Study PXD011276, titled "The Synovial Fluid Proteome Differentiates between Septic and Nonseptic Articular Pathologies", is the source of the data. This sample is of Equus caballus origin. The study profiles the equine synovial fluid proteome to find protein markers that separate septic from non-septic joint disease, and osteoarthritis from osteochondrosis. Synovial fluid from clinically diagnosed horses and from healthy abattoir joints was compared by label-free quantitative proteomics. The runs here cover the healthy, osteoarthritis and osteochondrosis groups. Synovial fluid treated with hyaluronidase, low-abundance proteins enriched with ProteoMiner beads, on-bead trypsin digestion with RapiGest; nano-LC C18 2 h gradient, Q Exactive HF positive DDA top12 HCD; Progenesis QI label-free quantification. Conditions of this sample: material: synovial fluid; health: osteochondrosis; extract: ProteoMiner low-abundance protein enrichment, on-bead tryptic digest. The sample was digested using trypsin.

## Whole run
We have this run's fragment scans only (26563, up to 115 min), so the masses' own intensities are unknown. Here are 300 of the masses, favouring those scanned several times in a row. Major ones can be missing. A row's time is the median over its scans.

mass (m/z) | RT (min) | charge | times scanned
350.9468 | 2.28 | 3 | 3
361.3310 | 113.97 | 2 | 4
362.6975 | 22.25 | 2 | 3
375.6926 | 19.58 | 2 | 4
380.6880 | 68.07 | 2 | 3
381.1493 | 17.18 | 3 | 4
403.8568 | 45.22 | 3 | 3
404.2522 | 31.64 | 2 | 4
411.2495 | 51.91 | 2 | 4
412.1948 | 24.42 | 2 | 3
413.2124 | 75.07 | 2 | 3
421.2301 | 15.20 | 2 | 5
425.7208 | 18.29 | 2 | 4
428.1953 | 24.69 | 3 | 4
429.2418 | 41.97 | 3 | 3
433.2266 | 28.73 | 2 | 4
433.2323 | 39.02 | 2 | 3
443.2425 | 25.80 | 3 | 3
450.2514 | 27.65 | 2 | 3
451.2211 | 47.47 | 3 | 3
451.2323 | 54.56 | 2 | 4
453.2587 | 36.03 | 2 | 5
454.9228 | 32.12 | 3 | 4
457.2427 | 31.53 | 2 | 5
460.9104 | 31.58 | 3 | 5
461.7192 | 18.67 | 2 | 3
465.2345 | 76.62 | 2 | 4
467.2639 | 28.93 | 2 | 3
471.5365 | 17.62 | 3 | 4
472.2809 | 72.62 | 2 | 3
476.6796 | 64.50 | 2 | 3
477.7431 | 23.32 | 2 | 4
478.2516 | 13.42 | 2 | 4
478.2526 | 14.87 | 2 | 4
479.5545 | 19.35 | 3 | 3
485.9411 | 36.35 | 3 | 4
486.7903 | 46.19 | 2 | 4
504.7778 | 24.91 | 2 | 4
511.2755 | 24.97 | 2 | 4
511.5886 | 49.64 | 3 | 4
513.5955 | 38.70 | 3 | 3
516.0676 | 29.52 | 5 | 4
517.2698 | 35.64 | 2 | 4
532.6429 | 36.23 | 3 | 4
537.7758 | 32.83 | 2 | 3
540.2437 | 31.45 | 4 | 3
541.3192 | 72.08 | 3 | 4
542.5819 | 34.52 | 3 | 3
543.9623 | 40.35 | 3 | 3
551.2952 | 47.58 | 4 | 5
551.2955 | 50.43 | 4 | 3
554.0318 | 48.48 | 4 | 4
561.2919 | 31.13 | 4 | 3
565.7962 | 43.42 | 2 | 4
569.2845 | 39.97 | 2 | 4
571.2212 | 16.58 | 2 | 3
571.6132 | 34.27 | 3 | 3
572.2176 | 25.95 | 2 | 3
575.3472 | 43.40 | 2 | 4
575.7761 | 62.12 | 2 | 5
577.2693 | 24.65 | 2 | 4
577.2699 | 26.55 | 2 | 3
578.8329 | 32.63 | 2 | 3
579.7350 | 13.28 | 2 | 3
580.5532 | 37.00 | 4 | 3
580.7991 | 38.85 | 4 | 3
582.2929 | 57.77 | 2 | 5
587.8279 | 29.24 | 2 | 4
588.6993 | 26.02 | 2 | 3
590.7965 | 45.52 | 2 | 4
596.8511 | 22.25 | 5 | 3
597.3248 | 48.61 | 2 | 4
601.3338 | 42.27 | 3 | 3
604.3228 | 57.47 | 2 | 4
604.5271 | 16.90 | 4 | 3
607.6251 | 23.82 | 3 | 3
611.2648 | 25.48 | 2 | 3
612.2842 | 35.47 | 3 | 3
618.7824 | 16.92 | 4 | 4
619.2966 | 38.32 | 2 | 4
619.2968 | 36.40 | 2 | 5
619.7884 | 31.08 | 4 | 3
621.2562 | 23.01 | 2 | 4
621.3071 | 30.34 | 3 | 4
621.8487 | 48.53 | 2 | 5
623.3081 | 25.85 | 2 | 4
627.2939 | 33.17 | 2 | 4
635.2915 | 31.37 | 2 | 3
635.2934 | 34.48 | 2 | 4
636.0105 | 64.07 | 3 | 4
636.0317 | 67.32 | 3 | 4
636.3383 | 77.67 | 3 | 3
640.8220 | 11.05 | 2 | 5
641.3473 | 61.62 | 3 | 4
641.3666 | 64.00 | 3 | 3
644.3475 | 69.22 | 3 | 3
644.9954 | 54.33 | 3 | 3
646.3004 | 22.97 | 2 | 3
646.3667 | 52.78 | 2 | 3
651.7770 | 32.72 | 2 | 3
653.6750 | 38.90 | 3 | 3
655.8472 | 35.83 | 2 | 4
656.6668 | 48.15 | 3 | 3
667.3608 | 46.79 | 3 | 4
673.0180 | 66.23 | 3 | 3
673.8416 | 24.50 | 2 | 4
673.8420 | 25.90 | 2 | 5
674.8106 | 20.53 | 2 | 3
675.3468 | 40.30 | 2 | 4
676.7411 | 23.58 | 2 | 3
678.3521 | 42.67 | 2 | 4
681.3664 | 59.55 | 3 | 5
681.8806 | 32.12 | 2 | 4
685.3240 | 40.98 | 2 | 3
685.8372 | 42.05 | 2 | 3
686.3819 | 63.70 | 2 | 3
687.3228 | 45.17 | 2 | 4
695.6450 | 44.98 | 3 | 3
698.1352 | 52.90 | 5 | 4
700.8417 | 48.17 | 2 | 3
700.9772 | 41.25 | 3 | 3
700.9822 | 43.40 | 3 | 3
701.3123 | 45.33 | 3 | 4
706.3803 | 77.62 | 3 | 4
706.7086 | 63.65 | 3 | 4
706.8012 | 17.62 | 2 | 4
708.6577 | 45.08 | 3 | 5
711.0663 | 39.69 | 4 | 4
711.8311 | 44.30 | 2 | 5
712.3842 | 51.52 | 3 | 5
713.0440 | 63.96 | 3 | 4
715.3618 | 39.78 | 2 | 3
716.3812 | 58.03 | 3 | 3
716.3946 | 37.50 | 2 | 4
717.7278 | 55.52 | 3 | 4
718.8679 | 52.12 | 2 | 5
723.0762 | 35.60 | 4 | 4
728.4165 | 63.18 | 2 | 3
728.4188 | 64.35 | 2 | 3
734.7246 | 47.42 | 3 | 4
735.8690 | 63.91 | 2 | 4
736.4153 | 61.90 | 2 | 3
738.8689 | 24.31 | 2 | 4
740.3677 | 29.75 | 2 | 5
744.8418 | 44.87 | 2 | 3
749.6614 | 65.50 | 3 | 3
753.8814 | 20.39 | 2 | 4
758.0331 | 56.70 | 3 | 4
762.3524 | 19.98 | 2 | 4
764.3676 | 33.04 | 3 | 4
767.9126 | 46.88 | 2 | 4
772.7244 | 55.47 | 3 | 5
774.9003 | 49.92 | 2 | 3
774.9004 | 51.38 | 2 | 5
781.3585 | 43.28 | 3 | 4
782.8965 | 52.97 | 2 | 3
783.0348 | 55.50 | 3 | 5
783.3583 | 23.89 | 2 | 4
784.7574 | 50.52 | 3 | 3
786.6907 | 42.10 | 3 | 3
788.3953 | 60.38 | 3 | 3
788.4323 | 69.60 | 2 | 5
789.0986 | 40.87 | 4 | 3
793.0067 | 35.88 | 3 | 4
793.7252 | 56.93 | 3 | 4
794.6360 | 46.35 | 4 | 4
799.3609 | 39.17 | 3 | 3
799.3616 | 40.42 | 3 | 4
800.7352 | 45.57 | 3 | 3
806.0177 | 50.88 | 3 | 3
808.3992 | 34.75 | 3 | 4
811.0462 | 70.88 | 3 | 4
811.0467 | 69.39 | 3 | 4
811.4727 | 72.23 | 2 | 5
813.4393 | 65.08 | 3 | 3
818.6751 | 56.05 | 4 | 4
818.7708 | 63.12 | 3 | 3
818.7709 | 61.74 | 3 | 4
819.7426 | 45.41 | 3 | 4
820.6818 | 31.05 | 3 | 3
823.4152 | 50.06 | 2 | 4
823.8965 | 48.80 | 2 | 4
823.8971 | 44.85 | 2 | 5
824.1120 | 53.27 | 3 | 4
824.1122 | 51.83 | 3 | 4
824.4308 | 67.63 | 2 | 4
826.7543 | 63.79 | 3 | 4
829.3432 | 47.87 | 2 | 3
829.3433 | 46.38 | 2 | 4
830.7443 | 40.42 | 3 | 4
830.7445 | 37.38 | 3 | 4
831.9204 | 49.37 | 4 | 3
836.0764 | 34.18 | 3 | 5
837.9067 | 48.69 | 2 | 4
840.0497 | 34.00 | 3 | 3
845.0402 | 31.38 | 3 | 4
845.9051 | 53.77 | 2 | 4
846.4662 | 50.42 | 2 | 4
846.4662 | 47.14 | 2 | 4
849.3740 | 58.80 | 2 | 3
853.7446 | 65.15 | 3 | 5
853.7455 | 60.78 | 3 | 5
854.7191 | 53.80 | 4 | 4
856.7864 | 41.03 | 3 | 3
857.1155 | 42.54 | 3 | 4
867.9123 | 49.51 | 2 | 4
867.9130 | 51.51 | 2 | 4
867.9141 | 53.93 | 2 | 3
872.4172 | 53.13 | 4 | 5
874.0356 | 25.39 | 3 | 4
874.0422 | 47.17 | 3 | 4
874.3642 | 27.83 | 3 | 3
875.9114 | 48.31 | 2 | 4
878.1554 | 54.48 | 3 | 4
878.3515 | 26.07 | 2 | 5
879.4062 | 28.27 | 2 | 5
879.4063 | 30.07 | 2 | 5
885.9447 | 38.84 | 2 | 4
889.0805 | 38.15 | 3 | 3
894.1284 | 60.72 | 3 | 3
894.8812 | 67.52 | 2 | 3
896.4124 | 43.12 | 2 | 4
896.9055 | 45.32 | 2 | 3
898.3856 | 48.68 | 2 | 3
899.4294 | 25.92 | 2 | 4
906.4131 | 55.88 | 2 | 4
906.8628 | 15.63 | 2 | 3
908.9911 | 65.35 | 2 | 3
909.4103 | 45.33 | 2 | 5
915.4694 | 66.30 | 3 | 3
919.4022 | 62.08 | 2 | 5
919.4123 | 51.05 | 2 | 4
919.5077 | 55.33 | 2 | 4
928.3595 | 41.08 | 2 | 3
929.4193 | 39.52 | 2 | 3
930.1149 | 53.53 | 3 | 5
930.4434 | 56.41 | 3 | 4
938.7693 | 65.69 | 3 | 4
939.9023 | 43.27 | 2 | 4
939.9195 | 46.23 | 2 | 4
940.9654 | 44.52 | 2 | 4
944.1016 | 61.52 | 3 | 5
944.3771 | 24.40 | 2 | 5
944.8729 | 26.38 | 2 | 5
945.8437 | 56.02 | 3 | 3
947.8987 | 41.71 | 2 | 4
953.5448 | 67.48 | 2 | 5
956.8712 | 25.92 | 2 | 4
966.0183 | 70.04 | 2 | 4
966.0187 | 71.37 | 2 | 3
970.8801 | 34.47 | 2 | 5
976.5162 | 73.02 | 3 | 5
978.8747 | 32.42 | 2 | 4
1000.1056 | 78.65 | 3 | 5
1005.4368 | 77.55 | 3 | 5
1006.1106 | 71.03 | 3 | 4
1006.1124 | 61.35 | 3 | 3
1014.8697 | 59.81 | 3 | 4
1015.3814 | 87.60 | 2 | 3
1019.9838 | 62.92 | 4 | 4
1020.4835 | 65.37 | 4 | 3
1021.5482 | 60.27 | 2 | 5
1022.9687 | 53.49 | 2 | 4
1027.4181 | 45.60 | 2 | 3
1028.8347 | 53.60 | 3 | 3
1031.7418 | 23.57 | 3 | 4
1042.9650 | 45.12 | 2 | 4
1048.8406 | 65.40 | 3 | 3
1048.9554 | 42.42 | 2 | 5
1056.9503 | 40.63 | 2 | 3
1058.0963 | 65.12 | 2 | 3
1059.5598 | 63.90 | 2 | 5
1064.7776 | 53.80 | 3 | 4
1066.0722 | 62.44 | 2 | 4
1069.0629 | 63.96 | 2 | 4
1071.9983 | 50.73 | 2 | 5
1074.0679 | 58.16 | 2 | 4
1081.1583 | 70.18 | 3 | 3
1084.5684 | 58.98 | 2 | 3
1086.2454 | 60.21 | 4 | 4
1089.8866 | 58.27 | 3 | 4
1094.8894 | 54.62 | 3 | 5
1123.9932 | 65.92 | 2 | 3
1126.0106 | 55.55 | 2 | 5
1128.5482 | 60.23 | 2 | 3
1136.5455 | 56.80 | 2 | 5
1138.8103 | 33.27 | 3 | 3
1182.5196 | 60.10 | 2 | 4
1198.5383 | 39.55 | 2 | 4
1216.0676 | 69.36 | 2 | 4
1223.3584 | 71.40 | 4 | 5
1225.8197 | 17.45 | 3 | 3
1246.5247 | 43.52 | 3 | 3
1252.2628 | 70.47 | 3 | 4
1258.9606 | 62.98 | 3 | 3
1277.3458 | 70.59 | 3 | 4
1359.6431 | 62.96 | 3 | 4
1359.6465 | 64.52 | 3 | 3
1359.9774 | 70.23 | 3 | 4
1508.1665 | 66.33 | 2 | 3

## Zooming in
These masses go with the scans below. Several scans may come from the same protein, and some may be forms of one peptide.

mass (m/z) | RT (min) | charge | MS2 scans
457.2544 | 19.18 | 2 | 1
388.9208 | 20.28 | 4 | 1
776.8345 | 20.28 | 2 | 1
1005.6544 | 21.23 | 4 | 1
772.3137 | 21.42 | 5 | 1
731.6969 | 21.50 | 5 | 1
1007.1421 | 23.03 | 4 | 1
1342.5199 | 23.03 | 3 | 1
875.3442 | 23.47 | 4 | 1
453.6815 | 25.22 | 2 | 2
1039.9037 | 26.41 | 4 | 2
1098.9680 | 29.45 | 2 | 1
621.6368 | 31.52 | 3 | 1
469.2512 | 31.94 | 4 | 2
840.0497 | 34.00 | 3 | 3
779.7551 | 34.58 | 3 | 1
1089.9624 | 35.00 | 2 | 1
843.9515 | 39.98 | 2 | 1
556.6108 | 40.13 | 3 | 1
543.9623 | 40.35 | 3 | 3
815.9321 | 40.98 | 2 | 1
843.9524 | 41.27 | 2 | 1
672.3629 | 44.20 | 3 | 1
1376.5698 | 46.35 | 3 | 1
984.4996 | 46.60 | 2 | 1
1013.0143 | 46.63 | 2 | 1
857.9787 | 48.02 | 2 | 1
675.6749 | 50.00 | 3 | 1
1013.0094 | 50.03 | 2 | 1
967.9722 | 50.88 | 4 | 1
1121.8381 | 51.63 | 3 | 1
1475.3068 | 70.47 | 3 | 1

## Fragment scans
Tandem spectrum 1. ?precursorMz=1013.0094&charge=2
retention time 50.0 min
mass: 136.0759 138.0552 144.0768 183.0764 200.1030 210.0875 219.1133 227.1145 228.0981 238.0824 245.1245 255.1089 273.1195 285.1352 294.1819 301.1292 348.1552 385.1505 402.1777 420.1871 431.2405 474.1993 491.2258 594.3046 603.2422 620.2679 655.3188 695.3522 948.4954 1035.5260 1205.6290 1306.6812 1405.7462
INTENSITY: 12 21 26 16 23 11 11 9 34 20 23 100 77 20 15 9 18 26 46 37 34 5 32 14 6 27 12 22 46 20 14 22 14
Likeliest peptide: (cam)-NTFAEVTGLSPGVTYHFK
Posterior probability: 70%
Interpreted peaks:
ion	m/z
immonium Y	136.0759
a1	144.0768
int FA	219.1133
a2	245.1245
b2-H2O	255.1089
b2	273.1195
int HF	285.1352
y2	294.1819
int YH	301.1292
int FAE	348.1552
b3-H2O	402.1777
b3	420.1871
y3	431.2405
b4-NH3	474.1993
b4	491.2258
y4	594.3046
b5-NH3	603.2422
b5	620.2679
int PGVTYH	655.3188
y5	695.3522
y8	948.4954
y9	1035.5260
y11	1205.6290
y12	1306.6812
y13	1405.7462

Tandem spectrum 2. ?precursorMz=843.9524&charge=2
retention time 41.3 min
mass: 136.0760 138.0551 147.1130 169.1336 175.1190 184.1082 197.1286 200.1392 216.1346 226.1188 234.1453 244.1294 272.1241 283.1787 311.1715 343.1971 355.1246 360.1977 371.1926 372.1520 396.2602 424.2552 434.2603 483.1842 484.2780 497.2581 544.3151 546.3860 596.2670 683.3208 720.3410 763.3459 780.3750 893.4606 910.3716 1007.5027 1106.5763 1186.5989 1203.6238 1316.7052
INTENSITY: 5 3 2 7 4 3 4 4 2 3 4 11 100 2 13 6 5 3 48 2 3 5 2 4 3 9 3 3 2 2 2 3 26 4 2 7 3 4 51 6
Likeliest peptide: (cam)-VDVLPVNLPGEHGQR
Posterior probability: 75%
Interpreted peaks:
ion	m/z
int PV-CO	169.1336
y1	175.1190
int PV	197.1286
a2	244.1294
b2	272.1241
int PVN	311.1715
a3	343.1971
y3	360.1977
b3	371.1926
int LPVN	424.2552
b4	484.2780
y4	497.2581
y6	683.3208
y7-NH3	763.3459
y7	780.3750
y8	893.4606
y9	1007.5027
y10	1106.5763
y11-NH3	1186.5989
y11	1203.6238
y12	1316.7052

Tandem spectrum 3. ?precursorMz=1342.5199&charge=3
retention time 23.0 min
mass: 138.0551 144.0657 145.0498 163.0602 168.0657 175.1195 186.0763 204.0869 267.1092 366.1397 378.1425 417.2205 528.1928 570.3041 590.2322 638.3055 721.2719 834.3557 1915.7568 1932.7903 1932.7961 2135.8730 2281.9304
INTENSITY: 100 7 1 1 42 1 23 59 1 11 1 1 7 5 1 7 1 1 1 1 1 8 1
Likeliest peptide: HEEGHMLN(HexNAc4Hex7Fuc1)C(cam)TC(cam)FGQGR
Posterior probability: 90%
Interpreted peaks:
ion	m/z
oxonium HexNAc fragment	138.0551
oxonium HexNAc fragment	144.0657
oxonium HexNAc-2H2O	168.0657
y1	175.1195
oxonium HexNAc-H2O	186.0763
oxonium HexNAc	204.0869
b2	267.1092
oxonium HexHexNAc	366.1397
b3-H2O	378.1425
y4	417.2205
oxonium Hex2HexNAc	528.1928
b5	590.2322
b6	721.2719
b7	834.3557
Y0	1932.7903
Y1	2135.8730
Y1+Fuc	2281.9304

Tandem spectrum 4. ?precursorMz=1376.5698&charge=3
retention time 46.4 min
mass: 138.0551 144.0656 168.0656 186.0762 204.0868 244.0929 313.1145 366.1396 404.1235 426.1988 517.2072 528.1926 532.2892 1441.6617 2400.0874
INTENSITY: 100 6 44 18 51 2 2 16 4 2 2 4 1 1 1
Likeliest peptide: no peptide assigned

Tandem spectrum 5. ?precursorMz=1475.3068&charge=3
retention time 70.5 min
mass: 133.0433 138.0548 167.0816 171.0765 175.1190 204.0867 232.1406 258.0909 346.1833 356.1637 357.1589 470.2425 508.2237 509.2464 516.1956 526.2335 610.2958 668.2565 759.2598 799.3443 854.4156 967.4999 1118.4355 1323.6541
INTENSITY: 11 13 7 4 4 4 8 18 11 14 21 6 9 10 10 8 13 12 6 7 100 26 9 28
Likeliest peptide: (pyro)-QMLC(cam)TC(cam)LGNGVSC(cam)QETAVTQTYGGNSNGEPC(cam)VLPFTYNGR
Posterior probability: 90%
Interpreted peaks:
ion	m/z
immonium C(cam)	133.0433
y1	175.1190
y2	232.1406
int PC(cam)	258.0909
y3	346.1833
b3	356.1637
int PC(cam)V	357.1589
int PC(cam)VL	470.2425
y4	509.2464
b4	516.1956
int FTYN	526.2335
y5	610.2958
b6-H2O	759.2598
y7	854.4156
y8	967.4999
b10	1118.4355
y11	1323.6541

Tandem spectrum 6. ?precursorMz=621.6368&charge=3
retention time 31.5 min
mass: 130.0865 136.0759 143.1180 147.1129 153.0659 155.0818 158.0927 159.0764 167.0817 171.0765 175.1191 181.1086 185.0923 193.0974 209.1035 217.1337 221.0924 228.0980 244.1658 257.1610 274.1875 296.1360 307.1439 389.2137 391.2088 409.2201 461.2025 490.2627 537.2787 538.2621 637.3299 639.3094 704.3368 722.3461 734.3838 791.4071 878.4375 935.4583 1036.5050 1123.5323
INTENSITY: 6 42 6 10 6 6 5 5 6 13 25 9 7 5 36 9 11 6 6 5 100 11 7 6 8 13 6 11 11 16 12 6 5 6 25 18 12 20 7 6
Likeliest peptide: HASLQ(deam)TTSTGSGPFTDVR
Posterior probability: 98%
Interpreted peaks:
ion	m/z
int GP	155.0818
y1-NH3	158.0927
int AS	159.0764
y1	175.1191
a2	181.1086
b2	209.1035
y2-NH3	257.1610
y2	274.1875
b3	296.1360
y3	389.2137
b4-H2O	391.2088
b4	409.2201
int PFTD	461.2025
y4	490.2627
b5	538.2621
y5	637.3299
b6	639.3094
b7-H2O	722.3461
y6	734.3838
y7	791.4071
y8	878.4375
y9	935.4583
y10	1036.5050
y11	1123.5323

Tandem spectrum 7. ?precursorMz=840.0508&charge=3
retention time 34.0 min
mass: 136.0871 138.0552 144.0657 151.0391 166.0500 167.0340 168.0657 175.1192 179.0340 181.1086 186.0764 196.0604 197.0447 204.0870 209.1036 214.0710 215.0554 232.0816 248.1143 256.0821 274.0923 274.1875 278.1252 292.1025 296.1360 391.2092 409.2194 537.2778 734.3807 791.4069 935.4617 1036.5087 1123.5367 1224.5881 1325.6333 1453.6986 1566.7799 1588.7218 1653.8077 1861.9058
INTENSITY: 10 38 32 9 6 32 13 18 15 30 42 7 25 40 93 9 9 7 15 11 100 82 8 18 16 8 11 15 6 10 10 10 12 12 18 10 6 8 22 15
Likeliest peptide: HASLQTTSTGSGPFTDVR plus O-linked sugar of composition HexNAc1Hex1NeuAc1 (+656.228 Da), site not determined
Posterior probability: 90%
Interpreted peaks:
ion	m/z
oxonium HexNAc fragment	138.0552
oxonium HexNAc fragment	144.0657
oxonium HexNAc-2H2O	168.0657
y1	175.1192
a2	181.1086
oxonium HexNAc-H2O	186.0764
oxonium HexNAc	204.0870
b2	209.1036
oxonium NeuAc-H2O	274.0923
y2	274.1875
b3-H2O	278.1252
oxonium NeuAc	292.1025
b3	296.1360
b4-H2O	391.2092
b4	409.2194
b5	537.2778
y6	734.3807
y7	791.4069
y9	935.4617
y10	1036.5087
y11	1123.5367
y12	1224.5881
y13	1325.6333
y14	1453.6986
y15	1566.7799
b16	1588.7218
y16	1653.8077
Y0	1861.9058

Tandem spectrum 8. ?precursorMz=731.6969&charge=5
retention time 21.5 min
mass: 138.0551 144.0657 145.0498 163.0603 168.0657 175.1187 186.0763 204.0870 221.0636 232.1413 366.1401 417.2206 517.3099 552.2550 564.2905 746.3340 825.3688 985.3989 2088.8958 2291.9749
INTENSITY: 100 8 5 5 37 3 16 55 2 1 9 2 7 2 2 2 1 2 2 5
Likeliest peptide: RHEEGHMLNC(cam)TC(cam)FGQGR plus an N-glycan near 1566 Da; its composition is open
Posterior probability: 90%
Interpreted peaks:
ion	m/z
oxonium HexNAc fragment	138.0551
oxonium HexNAc fragment	144.0657
oxonium HexNAc-2H2O	168.0657
y1	175.1187
oxonium HexNAc-H2O	186.0763
oxonium HexNAc	204.0870
y2	232.1413
oxonium HexHexNAc	366.1401
y4	417.2206
b4	552.2550
y5	564.2905
b6	746.3340
y7	825.3688
y8	985.3989
Y0	2088.8958
Y1	2291.9749

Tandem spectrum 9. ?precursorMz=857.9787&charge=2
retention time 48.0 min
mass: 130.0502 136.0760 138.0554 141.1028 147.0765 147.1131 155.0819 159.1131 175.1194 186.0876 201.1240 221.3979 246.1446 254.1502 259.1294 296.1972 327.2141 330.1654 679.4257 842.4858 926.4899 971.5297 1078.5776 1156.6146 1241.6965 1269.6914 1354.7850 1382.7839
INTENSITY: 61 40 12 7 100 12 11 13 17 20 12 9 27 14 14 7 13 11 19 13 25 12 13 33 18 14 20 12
Likeliest peptide: GLRPGVVYEGQLISVQ
Posterior probability: 99%
Interpreted peaks:
ion	m/z
y1-NH3	130.0502
immonium Y	136.0760
y1	147.0765
int PG	155.0819
int GQ	186.0876
int IS	201.1240
y2	246.1446
int PGV	254.1502
b3	327.2141
b7	679.4257
b8	842.4858
b9	971.5297
b11	1156.6146
a12	1241.6965
b12	1269.6914
a13	1354.7850
b13	1382.7839

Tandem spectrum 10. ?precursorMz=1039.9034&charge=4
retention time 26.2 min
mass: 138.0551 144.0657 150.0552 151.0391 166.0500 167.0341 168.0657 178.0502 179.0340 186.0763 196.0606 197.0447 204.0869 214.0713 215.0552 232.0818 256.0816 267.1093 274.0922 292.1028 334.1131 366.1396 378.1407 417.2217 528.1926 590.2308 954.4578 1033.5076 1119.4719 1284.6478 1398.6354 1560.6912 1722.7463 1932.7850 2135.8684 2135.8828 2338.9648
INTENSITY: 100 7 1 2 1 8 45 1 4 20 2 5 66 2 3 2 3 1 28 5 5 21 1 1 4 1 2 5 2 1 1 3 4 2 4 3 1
Likeliest peptide: HEEGHMLNC(cam)TC(cam)FGQGR carrying about 2223 Da of N-glycan of unsettled composition, taking the precursor as the M+1 isotope peak
Posterior probability: 90%
Interpreted peaks:
ion	m/z
oxonium HexNAc fragment	138.0551
oxonium HexNAc fragment	144.0657
oxonium HexNAc-2H2O	168.0657
oxonium HexNAc-H2O	186.0763
oxonium HexNAc	204.0869
b2	267.1093
oxonium HexHexNAc	366.1396
b3-H2O	378.1407
y4	417.2217
oxonium Hex2HexNAc	528.1926
b5	590.2308
Y0	1932.7850
Y1	2135.8684
Y2	2338.9648

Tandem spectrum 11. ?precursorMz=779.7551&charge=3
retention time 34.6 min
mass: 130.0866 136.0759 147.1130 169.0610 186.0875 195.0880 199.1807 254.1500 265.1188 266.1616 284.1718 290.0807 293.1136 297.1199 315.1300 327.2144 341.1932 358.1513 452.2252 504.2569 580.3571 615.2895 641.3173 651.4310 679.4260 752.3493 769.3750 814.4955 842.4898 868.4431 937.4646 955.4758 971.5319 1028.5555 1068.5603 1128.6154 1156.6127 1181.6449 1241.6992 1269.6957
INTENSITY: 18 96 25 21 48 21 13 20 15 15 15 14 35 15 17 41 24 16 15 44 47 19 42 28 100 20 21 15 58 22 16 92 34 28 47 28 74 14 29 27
Compared with scan 9, the neutral mass is about 622.30 Da heavier. Shared peaks include that scan's b3, b7, b8, b9, b11 and b12. Moved by the same mass: scan 9's y1 to 769.3750 (y6 here), y2 to 868.4431 (y7 here).
Likeliest peptide: GLRPGVVYEGQLISVQHYGHK
Posterior probability: 99%
Interpreted peaks:
ion	m/z
y1-NH3	130.0866
immonium Y	136.0759
y1	147.1130
int GQ	186.0875
int GH	195.0880
int PGV	254.1500
int YE-CO	265.1188
y2-H2O	266.1616
y2	284.1718
int YE	293.1136
int EGQ-H2O	297.1199
int EGQ	315.1300
b3	327.2144
y3	341.1932
int HYG	358.1513
int SVQH	452.2252
y4	504.2569
b6	580.3571
y5	641.3173
a7	651.4310
b7	679.4260
y6-NH3	752.3493
y6	769.3750
a8	814.4955
b8	842.4898
y7	868.4431
y8-H2O	937.4646
y8	955.4758
b9	971.5319
b10	1028.5555
y9	1068.5603
a11	1128.6154
b11	1156.6127
y10	1181.6449
a12	1241.6992
b12	1269.6957

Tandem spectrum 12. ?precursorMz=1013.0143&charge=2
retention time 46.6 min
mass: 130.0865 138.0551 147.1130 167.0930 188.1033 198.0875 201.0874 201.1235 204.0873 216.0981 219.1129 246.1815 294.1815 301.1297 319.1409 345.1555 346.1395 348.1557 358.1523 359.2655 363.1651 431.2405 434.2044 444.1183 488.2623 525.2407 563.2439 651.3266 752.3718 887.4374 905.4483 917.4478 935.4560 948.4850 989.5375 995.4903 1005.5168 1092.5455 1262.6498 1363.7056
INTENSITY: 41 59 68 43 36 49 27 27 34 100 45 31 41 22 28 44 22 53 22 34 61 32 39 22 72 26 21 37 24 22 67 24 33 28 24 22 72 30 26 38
Likeliest peptide: NTFAEVTGLSPGVTYH(cam)FK
Posterior probability: 40%
Interpreted peaks:
ion	m/z
y1-NH3	130.0865
y1	147.1130
a2	188.1033
b2-H2O	198.0875
int AE	201.0874
int VT	201.1235
b2	216.0981
int FA	219.1129
y2	294.1815
b3-H2O	345.1555
b3-NH3	346.1395
int FAE	348.1557
int YH(cam)	358.1523
b3	363.1651
b4	434.2044
y3	488.2623
b5	563.2439
y4	651.3266
y5	752.3718
y8	1005.5168
y9	1092.5455
y11	1262.6498
y12	1363.7056

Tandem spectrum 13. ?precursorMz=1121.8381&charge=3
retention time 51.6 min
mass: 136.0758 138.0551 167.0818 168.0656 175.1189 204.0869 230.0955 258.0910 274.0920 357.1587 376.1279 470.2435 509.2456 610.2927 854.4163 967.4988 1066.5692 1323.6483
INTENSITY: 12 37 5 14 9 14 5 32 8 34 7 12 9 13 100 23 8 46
Compared with scan 5, the neutral mass is about 1060.41 Da lighter. The peaks in common include scan 5's y1, y4, y5, y7, y8 and y11.
Likeliest peptide: GVSC(cam)QETAVTQTYGGNSNGEPC(cam)VLPFTYNGR
Posterior probability: 60%
Interpreted peaks:
ion	m/z
immonium Y	136.0758
y1	175.1189
int PC(cam)-CO	230.0955
int PC(cam)	258.0910
int PC(cam)V	357.1587
int SC(cam)Q	376.1279
int PC(cam)VL	470.2435
y4	509.2456
y5	610.2927
y7	854.4163
y8	967.4988
y9	1066.5692
y11	1323.6483

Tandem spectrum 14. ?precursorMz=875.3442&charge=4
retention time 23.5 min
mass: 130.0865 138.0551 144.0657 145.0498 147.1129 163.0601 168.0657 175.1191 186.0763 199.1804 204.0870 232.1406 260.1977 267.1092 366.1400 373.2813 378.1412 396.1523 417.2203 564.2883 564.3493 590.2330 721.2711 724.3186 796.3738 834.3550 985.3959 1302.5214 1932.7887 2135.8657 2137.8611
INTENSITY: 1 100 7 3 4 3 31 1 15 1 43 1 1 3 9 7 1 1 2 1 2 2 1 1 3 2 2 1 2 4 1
Likeliest peptide: HEEGHMLNC(cam)TC(cam)FGQGR carrying about 1566 Da of N-glycan of unsettled composition
Posterior probability: 90%
Interpreted peaks:
ion	m/z
oxonium HexNAc fragment	138.0551
oxonium HexNAc fragment	144.0657
oxonium HexNAc-2H2O	168.0657
y1	175.1191
oxonium HexNAc-H2O	186.0763
oxonium HexNAc	204.0870
y2	232.1406
b2	267.1092
oxonium HexHexNAc	366.1400
b3-H2O	378.1412
b3	396.1523
y4	417.2203
y5	564.2883
b5	590.2330
b6	721.2711
y6	724.3186
b7	834.3550
y8	985.3959
Y0	1932.7887
Y1	2135.8657

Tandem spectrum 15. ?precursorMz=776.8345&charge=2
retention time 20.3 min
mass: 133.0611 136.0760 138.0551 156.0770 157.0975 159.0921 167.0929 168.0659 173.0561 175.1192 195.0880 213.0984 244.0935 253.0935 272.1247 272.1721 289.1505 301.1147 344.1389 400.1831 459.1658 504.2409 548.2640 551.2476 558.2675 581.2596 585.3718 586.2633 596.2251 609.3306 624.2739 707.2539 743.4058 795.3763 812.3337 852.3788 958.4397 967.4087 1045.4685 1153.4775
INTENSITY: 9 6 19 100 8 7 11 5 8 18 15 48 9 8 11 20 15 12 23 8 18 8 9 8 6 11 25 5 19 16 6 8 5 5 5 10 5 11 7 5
Likeliest peptide: VGDQWDKQHDMGH
Posterior probability: 99%
Interpreted peaks:
ion	m/z
y1	156.0770
b2	157.0975
immonium W	159.0921
int GD	173.0561
y2-H2O	195.0880
y2	213.0984
int DQ	244.0935
int HD	253.0935
b3	272.1247
int GDQ	301.1147
y3	344.1389
b4	400.1831
y4	459.1658
a5	558.2675
b5	586.2633
y5	596.2251
y6-NH3	707.2539
y7	852.3788
y8	967.4087
y9	1153.4775

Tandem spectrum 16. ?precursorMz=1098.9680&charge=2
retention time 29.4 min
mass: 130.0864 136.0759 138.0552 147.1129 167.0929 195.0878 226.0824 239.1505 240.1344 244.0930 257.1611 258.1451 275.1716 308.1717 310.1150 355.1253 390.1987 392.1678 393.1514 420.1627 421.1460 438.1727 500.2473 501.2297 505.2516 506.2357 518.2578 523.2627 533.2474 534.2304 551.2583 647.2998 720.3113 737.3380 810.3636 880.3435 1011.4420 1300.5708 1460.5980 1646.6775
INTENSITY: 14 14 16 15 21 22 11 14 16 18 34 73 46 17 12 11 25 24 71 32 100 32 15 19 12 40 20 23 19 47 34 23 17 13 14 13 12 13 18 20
Likeliest peptide: QDGHLWC(cam)STTSNYEQDQK
Posterior probability: 99%
Interpreted peaks:
ion	m/z
y1-NH3	130.0864
immonium Y	136.0759
y1	147.1129
int GH-CO	167.0929
int GH	195.0878
b2-H2O	226.0824
b2	244.0930
y2-H2O	257.1611
y2-NH3	258.1451
y2	275.1716
int GHL	308.1717
int DGH	310.1150
y3	390.1987
b4-H2O	420.1627
b4-NH3	421.1460
b4	438.1727
y4-H2O	500.2473
y4-NH3	501.2297
y4	518.2578
a5	523.2627
b5-H2O	533.2474
b5-NH3	534.2304
b5	551.2583
y5	647.2998
b6-NH3	720.3113
b6	737.3380
y6	810.3636
b7-NH3	880.3435
y8	1011.4420
y11	1300.5708
y12	1460.5980
y13	1646.6775

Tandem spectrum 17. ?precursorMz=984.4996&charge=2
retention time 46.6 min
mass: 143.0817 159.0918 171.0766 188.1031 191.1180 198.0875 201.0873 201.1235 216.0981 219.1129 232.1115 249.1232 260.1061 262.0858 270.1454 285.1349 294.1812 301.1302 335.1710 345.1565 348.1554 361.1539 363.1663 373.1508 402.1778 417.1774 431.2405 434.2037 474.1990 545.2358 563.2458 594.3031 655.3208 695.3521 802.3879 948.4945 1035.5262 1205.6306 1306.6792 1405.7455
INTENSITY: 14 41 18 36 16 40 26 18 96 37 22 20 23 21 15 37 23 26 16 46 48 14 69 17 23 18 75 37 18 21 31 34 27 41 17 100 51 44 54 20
Likeliest peptide: NTFAEVTGLSPGVTYHFK
Posterior probability: 99%
Interpreted peaks:
ion	m/z
a2	188.1031
int FA-CO	191.1180
b2-H2O	198.0875
int AE	201.0873
int VT	201.1235
b2	216.0981
int FA	219.1129
int TF	249.1232
int HF	285.1349
y2	294.1812
int YH	301.1302
a3	335.1710
b3-H2O	345.1565
int FAE	348.1554
b3	363.1663
int TYH	402.1778
b4-NH3	417.1774
y3	431.2405
b4	434.2037
b5-H2O	545.2358
b5	563.2458
y4	594.3031
int PGVTYH	655.3208
y5	695.3521
y8	948.4945
y9	1035.5262
y11	1205.6306
y12	1306.6792
y13	1405.7455

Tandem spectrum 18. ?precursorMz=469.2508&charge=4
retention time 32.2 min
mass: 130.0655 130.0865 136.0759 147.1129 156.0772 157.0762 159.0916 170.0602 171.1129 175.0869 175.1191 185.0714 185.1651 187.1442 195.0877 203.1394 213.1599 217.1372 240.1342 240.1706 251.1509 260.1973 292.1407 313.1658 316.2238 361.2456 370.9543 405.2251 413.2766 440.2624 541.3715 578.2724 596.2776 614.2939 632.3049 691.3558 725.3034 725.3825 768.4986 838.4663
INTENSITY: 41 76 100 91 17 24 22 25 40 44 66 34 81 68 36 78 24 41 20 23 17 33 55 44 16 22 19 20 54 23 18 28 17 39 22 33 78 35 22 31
Likeliest peptide: W(ox)KEATIPGHLNSYTIK
Posterior probability: 35%
Interpreted peaks:
ion	m/z
y1-NH3	130.0865
immonium Y	136.0759
y1	147.1129
immonium W	159.0916
a1	175.0869
y2	260.1973
int PGH	292.1407
b2-H2O	313.1658
y3	361.2456
int IPGH	405.2251
b5-H2O	614.2939
b5	632.3049
y6	725.3825
y7	838.4663

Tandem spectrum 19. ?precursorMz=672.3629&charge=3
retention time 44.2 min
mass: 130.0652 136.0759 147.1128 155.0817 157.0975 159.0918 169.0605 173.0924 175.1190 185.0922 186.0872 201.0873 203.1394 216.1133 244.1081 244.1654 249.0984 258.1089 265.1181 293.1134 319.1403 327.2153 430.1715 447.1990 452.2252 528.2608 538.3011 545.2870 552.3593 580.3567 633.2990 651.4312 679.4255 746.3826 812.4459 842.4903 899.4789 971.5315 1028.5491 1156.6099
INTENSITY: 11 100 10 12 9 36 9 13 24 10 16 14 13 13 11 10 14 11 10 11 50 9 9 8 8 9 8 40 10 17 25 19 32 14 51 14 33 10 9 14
Compared with scan 9, the neutral mass is about 300.12 Da heavier. The peaks in common include scan 9's b3, b7, b8, b9 and b11. Moved by the same mass: that scan's y1 to 447.1990 (y3 here).
Likeliest peptide: GLRPGVVYEGQLISVQHY
Posterior probability: 99%
Interpreted peaks:
ion	m/z
immonium Y	136.0759
int PG	155.0817
int GV	157.0975
int GQ	186.0872
int YE-CO	265.1181
int YE	293.1134
y2	319.1403
b3	327.2153
y3-NH3	430.1715
y3	447.1990
int SVQH	452.2252
y4-H2O	528.2608
a6	552.3593
b6	580.3567
y5	633.2990
a7	651.4312
b7	679.4255
y6	746.3826
b8	842.4903
b9	971.5315
b10	1028.5491
b11	1156.6099

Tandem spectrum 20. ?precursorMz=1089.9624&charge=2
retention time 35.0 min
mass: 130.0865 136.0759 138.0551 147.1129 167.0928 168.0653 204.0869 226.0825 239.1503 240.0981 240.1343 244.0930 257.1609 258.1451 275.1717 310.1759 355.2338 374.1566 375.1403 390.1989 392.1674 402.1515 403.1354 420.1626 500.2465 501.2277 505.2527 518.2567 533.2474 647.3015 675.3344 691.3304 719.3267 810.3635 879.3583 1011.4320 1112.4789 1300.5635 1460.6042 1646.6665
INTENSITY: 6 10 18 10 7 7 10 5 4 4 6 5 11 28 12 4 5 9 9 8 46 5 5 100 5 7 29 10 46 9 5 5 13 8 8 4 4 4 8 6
Compared with scan 16, this peptide measures about 18.01 Da lighter. Recurring here: scan 16's y3, y4, y5, y6, y8, y11, y12 and y13. Moved by the same mass: that scan's b2 to 226.0825, b4 to 420.1626, b5 to 533.2474, b6 to 719.3267.
Likeliest peptide: QD(-h2o)GHLWC(cam)STTSNYEQDQK
Posterior probability: 75%
Interpreted peaks:
ion	m/z
y1-NH3	130.0865
immonium Y	136.0759
y1	147.1129
b2	226.0825
int QD	244.0930
y2-H2O	257.1609
y2-NH3	258.1451
y2	275.1717
y3	390.1989
a4	392.1674
b4-H2O	402.1515
b4-NH3	403.1354
b4	420.1626
y4-H2O	500.2465
y4-NH3	501.2277
a5	505.2527
y4	518.2567
b5	533.2474
y5	647.3015
a6	691.3304
b6	719.3267
y6	810.3635
b7	879.3583
y8	1011.4320
y9	1112.4789
y11	1300.5635
y12	1460.6042
y13	1646.6665

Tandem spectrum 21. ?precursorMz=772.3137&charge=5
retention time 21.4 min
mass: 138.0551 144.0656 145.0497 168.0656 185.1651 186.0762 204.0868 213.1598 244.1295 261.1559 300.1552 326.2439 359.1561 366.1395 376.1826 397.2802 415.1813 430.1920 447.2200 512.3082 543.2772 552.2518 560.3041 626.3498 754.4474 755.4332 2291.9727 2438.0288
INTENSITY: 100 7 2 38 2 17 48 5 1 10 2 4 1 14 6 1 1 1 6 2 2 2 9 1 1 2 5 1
Likeliest peptide: no reliable match

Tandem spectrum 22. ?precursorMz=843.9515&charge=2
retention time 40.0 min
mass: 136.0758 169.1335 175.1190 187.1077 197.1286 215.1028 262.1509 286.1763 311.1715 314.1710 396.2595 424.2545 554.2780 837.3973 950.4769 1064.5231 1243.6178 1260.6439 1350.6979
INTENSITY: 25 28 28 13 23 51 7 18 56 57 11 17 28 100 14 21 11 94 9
Likeliest peptide: VDVLPVNLPGEH(cam)GQR
Posterior probability: 70%
Interpreted peaks:
ion	m/z
int PV-CO	169.1335
y1	175.1190
a2	187.1077
int PV	197.1286
b2	215.1028
a3	286.1763
int PVN	311.1715
b3	314.1710
int LPVN	424.2545
y4	554.2780
y7	837.3973
y8	950.4769
y9	1064.5231
y11-NH3	1243.6178
y11	1260.6439

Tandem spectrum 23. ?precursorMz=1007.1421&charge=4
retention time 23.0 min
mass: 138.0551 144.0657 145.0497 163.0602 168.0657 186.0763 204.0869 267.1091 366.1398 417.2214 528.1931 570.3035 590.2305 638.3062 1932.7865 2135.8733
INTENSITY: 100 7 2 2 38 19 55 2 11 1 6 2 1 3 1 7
Likeliest peptide: HEEGHMLNC(cam)TC(cam)FGQGR, glycosylated (about 2093 Da of glycan, composition uncertain)
Posterior probability: 90%
Interpreted peaks:
ion	m/z
oxonium HexNAc fragment	138.0551
oxonium HexNAc fragment	144.0657
oxonium HexNAc-2H2O	168.0657
oxonium HexNAc-H2O	186.0763
oxonium HexNAc	204.0869
b2	267.1091
oxonium HexHexNAc	366.1398
y4	417.2214
oxonium Hex2HexNAc	528.1931
b5	590.2305
Y0	1932.7865
Y1	2135.8733

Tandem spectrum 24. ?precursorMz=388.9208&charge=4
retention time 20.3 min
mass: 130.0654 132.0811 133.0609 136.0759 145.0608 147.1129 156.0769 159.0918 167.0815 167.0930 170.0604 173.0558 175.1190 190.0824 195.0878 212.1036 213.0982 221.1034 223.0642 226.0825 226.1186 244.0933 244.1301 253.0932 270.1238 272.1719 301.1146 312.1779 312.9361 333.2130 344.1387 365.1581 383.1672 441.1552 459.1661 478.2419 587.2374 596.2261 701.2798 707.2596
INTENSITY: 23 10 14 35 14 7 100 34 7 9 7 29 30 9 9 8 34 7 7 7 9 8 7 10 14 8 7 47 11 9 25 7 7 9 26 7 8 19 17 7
The same neutral mass as scan 15, at another charge and at about the same time. Shared peaks include scan 15's y1, y2, y3, y4 and y5.
Likeliest peptide: VGDQWDKQHDMGH
Posterior probability: 99%
Interpreted peaks:
ion	m/z
int GD-CO	145.0608
y1	156.0769
immonium W	159.0918
int GD	173.0558
y2-H2O	195.0878
y2	213.0982
int DQ	244.0933
a3	244.1301
int HD	253.0932
int GDQ	301.1146
y3	344.1387
y4-H2O	441.1552
y4	459.1661
y5	596.2261
y6-NH3	707.2596

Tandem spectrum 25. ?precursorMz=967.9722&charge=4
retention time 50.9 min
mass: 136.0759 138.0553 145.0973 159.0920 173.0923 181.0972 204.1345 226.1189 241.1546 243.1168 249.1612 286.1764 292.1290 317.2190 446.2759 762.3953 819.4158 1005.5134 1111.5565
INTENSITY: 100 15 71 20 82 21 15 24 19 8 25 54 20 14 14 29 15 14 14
Likeliest peptide: TAIYQPQPH(cam)PQPAPYGHC(cam)VTDSGVVYSVGMQWLK
Posterior probability: 15%
Competing matches: TAIYQPQPHPQPAPYGH(cam)C(cam)VTDSGVVYSVGMQWLK (confidence 15%)
Interpreted peaks (top candidate):
ion	m/z
immonium Y	136.0759
a2	145.0973
immonium W	159.0920
b2	173.0923
int QP	226.1189
b3	286.1764
int YQ	292.1290
y3	446.2759
y6	762.3953
y9	1111.5565

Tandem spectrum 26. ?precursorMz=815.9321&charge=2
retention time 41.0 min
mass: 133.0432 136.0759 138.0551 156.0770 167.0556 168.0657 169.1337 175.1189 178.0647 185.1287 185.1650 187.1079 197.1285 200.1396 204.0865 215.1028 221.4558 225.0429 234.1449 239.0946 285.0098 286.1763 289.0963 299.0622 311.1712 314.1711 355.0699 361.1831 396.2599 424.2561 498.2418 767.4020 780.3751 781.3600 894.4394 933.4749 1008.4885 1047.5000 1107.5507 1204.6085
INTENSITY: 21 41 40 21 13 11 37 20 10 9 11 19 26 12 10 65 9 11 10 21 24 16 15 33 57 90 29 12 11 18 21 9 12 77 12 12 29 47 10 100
Likeliest peptide: VDVLPVNLPGEHGQ(deam)R
Posterior probability: 95%
Interpreted peaks:
ion	m/z
int PV-CO	169.1337
y1	175.1189
a2	187.1079
int PV	197.1285
b2	215.1028
a3	286.1763
int PVN	311.1712
b3	314.1711
y3	361.1831
int LPVN	424.2561
y4	498.2418
y7	781.3600
y8	894.4394
y9	1008.4885
y10	1107.5507
y11	1204.6085

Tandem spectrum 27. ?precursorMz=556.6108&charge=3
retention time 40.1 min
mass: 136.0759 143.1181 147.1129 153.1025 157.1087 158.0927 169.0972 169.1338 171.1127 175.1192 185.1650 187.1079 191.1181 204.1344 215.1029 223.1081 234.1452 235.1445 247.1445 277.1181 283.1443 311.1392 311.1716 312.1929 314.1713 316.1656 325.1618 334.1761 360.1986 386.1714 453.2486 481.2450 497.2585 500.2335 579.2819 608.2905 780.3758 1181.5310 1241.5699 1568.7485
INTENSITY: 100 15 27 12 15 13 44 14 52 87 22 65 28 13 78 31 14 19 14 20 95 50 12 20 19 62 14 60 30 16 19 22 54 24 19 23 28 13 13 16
Compared with scan 26, this peptide measures about 36.96 Da heavier. The peaks in common include that scan's b2, b3 and y1. Shifted by that mass: that scan's y11 to 1241.5699.
Likeliest peptide: VDVLPVNLPGEHGQR + a calcium ion in place of two protons (+37.947 Da) (site open)
Posterior probability: 90%
Interpreted peaks:
ion	m/z
y1-H2O	157.1087
y1-NH3	158.0927
y1	175.1192
a2	187.1079
b2	215.1029
int PVN	311.1716
b3	314.1713
y3	360.1986
y4	497.2585
y11	1241.5699
y14	1568.7485

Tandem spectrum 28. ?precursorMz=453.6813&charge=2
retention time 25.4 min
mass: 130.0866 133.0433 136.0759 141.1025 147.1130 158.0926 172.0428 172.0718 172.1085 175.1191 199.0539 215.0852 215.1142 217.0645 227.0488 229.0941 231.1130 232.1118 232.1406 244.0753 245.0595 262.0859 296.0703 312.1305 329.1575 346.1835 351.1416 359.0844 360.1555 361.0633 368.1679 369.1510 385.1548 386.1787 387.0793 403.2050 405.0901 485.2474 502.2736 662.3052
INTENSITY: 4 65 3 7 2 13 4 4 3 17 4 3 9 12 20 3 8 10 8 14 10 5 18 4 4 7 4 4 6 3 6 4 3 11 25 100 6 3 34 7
Likeliest peptide: unknown

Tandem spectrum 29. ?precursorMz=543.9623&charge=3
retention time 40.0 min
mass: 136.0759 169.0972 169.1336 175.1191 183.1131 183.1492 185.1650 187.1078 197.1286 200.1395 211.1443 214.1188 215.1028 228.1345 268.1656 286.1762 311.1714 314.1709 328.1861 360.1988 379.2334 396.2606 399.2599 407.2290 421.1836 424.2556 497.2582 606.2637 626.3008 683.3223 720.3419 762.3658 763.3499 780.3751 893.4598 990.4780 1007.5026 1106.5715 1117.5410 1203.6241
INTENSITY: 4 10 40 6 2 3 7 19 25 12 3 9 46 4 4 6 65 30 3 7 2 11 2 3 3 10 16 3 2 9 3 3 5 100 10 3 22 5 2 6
Compared with scan 26, the neutral mass is about 0.98 Da lighter. Recurring here: that scan's b2, b3 and y1. Shifted by that mass: scan 26's y3 to 360.1988, y4 to 497.2582, y7 to 780.3751, y8 to 893.4598, y9 to 1007.5026.
Likeliest peptide: VDVLPVNLPGEHGQR
Posterior probability: 99%
Interpreted peaks:
ion	m/z
int PV-CO	169.1336
y1	175.1191
int LP-CO	183.1492
a2	187.1078
int PV	197.1286
int NL-CO	200.1395
int LP	211.1443
int VN	214.1188
b2	215.1028
int NL	228.1345
int LPG	268.1656
a3	286.1762
int PVN	311.1714
b3	314.1709
int DVL	328.1861
y3	360.1988
int PGEH	421.1836
int LPVN	424.2556
y4	497.2582
int PGEHGQ	606.2637
y5	626.3008
y6	683.3223
y7-H2O	762.3658
y7-NH3	763.3499
y7	780.3751
y8	893.4598
y9-NH3	990.4780
y9	1007.5026
y10	1106.5715
y11	1203.6241

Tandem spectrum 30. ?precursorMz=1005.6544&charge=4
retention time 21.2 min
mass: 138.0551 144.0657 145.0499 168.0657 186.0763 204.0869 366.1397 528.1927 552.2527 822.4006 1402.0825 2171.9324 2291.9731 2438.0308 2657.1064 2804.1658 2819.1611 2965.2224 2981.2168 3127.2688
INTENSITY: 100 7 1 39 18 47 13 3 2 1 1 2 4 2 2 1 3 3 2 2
Likeliest peptide: not identified

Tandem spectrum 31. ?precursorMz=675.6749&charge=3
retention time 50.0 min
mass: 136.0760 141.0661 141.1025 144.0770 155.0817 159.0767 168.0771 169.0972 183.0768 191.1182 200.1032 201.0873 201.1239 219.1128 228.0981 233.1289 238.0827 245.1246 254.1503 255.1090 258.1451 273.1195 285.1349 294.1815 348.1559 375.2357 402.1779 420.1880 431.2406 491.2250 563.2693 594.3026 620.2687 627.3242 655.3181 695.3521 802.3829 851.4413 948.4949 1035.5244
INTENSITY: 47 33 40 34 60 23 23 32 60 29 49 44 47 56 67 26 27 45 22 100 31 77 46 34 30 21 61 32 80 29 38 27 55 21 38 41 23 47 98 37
Compared with scan 17, this peptide measures about 57.02 Da heavier. Recurring here: that scan's y2, y3, y4, y5, y8 and y9. Moved by the same mass: scan 17's b2 to 273.1195, b3 to 420.1880, b4 to 491.2250, b5 to 620.2687.
Likeliest peptide: (cam)-NTFAEVTGLSPGVTYHFK
Posterior probability: 75%
Interpreted peaks:
ion	m/z
immonium Y	136.0760
int TG-H2O	141.0661
a1	144.0770
int PG	155.0817
int TG	159.0767
int AE-H2O	183.0768
int FA-CO	191.1182
int AE	201.0873
int VT	201.1239
int FA	219.1128
a2	245.1246
int PGV	254.1503
b2-H2O	255.1090
int VTG	258.1451
b2	273.1195
int HF	285.1349
y2	294.1815
int FAE	348.1559
b3-H2O	402.1779
b3	420.1880
y3	431.2406
b4	491.2250
y4	594.3026
b5	620.2687
int PGVTYH	655.3181
y5	695.3521
y7	851.4413
y8	948.4949
y9	1035.5244

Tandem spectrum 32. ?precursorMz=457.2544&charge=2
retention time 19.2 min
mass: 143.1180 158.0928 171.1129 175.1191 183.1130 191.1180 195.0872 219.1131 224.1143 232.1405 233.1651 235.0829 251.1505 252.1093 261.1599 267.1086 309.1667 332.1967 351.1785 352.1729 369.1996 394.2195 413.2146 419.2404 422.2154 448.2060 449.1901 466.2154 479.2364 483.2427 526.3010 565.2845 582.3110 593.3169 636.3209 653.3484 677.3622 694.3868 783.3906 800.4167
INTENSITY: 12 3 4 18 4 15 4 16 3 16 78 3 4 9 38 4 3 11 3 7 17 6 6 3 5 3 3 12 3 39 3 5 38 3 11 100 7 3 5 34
Likeliest peptide: IFAVNHGR
Posterior probability: 99%
Interpreted peaks:
ion	m/z
int AV-CO	143.1180
y1-NH3	158.0928
int AV	171.1129
y1	175.1191
int FA-CO	191.1180
int HG	195.0872
int FA	219.1131
int NH-CO	224.1143
y2	232.1405
a2	233.1651
int NH	252.1093
b2	261.1599
b3	332.1967
int VNH	351.1785
y3-NH3	352.1729
y3	369.1996
int AVNH	422.2154
y4-NH3	466.2154
y4	483.2427
y5-NH3	565.2845
y5	582.3110
y6-NH3	636.3209
y6	653.3484
y7-NH3	783.3906
y7	800.4167

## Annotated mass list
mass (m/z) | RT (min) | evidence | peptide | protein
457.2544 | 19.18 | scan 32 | IFAVNHGR | FN1
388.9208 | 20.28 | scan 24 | VGDQWDKQHDMGH | FN1
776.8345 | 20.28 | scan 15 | VGDQWDKQHDMGH | FN1
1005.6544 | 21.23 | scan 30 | unassigned | -
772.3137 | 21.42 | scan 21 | unassigned | -
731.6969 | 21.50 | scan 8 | RHEEGHMLNC(cam)TC(cam)FGQGR with an N-glycan of about 1566 Da, composition not settled | FN1
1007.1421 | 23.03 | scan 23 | HEEGHMLNC(cam)TC(cam)FGQGR plus an N-glycan near 2093 Da; its composition is open | FN1
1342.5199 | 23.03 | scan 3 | HEEGHMLN(HexNAc4Hex7Fuc1)C(cam)TC(cam)FGQGR | FN1
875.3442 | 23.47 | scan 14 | HEEGHMLNC(cam)TC(cam)FGQGR with an N-glycan of about 1566 Da, composition not settled | FN1
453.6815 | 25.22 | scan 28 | unassigned | -
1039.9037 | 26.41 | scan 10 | HEEGHMLNC(cam)TC(cam)FGQGR with an N-glycan of about 2223 Da, composition not settled, taking the precursor as the M+1 isotope peak | FN1
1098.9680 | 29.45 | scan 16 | QDGHLWC(cam)STTSNYEQDQK | FN1
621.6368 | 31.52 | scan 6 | HASLQ(deam)TTSTGSGPFTDVR | FN1
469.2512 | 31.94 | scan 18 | W(ox)KEATIPGHLNSYTIK (only a guess) | FN1, if the peptide is right
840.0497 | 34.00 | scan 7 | HASLQTTSTGSGPFTDVR, carrying O-linked sugar of composition HexNAc1Hex1NeuAc1 (+656.228 Da) at an undetermined site | FN1
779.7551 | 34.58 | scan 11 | GLRPGVVYEGQLISVQHYGHK | FN1
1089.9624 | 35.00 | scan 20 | QD(-h2o)GHLWC(cam)STTSNYEQDQK (uncertain) | FN1, if the peptide is right
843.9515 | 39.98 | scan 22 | VDVLPVNLPGEH(cam)GQR (uncertain) | FN1, if the peptide is right
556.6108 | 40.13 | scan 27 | VDVLPVNLPGEHGQR, carrying a calcium ion in place of two protons (+37.947 Da) at an undetermined site | FN1
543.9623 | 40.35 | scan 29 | VDVLPVNLPGEHGQR | FN1
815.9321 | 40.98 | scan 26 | VDVLPVNLPGEHGQ(deam)R | FN1
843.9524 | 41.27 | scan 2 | (cam)-VDVLPVNLPGEHGQR (uncertain) | FN1, if the peptide is right
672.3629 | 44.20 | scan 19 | GLRPGVVYEGQLISVQHY | FN1
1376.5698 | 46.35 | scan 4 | unassigned | -
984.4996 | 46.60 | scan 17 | NTFAEVTGLSPGVTYHFK | FN1
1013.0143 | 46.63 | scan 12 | NTFAEVTGLSPGVTYH(cam)FK (only a guess) | FN1, if the peptide is right
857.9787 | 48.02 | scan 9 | GLRPGVVYEGQLISVQ | FN1
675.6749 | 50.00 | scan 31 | (cam)-NTFAEVTGLSPGVTYHFK (uncertain) | FN1, if the peptide is right
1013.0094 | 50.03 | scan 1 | (cam)-NTFAEVTGLSPGVTYHFK (uncertain) | FN1, if the peptide is right
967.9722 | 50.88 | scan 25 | TAIYQPQPH(cam)PQPAPYGHC(cam)VTDSGVVYSVGMQWLK (only a guess) | FN1, if the peptide is right
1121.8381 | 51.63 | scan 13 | GVSC(cam)QETAVTQTYGGNSNGEPC(cam)VLPFTYNGR (uncertain) | FN1, if the peptide is right
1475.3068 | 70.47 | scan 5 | (pyro)-QMLC(cam)TC(cam)LGNGVSC(cam)QETAVTQTYGGNSNGEPC(cam)VLPFTYNGR | FN1

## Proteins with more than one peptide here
- Scans 3, 5, 6, 7, 8, 9, 10, 11, 14, 15, 16, 17, 19, 23, 24, 26, 27, 29 and 32: 12 peptides of Fibronectin (FN1, Q28377). These scans cover residues 273-290, 330-369, 380-397, 480-492, 534-550, 670-690, 939-953 and 959-984 of its 2477 residues. Scans 1, 2, 12, 13, 18, 20, 22, 25 and 31 may belong here too.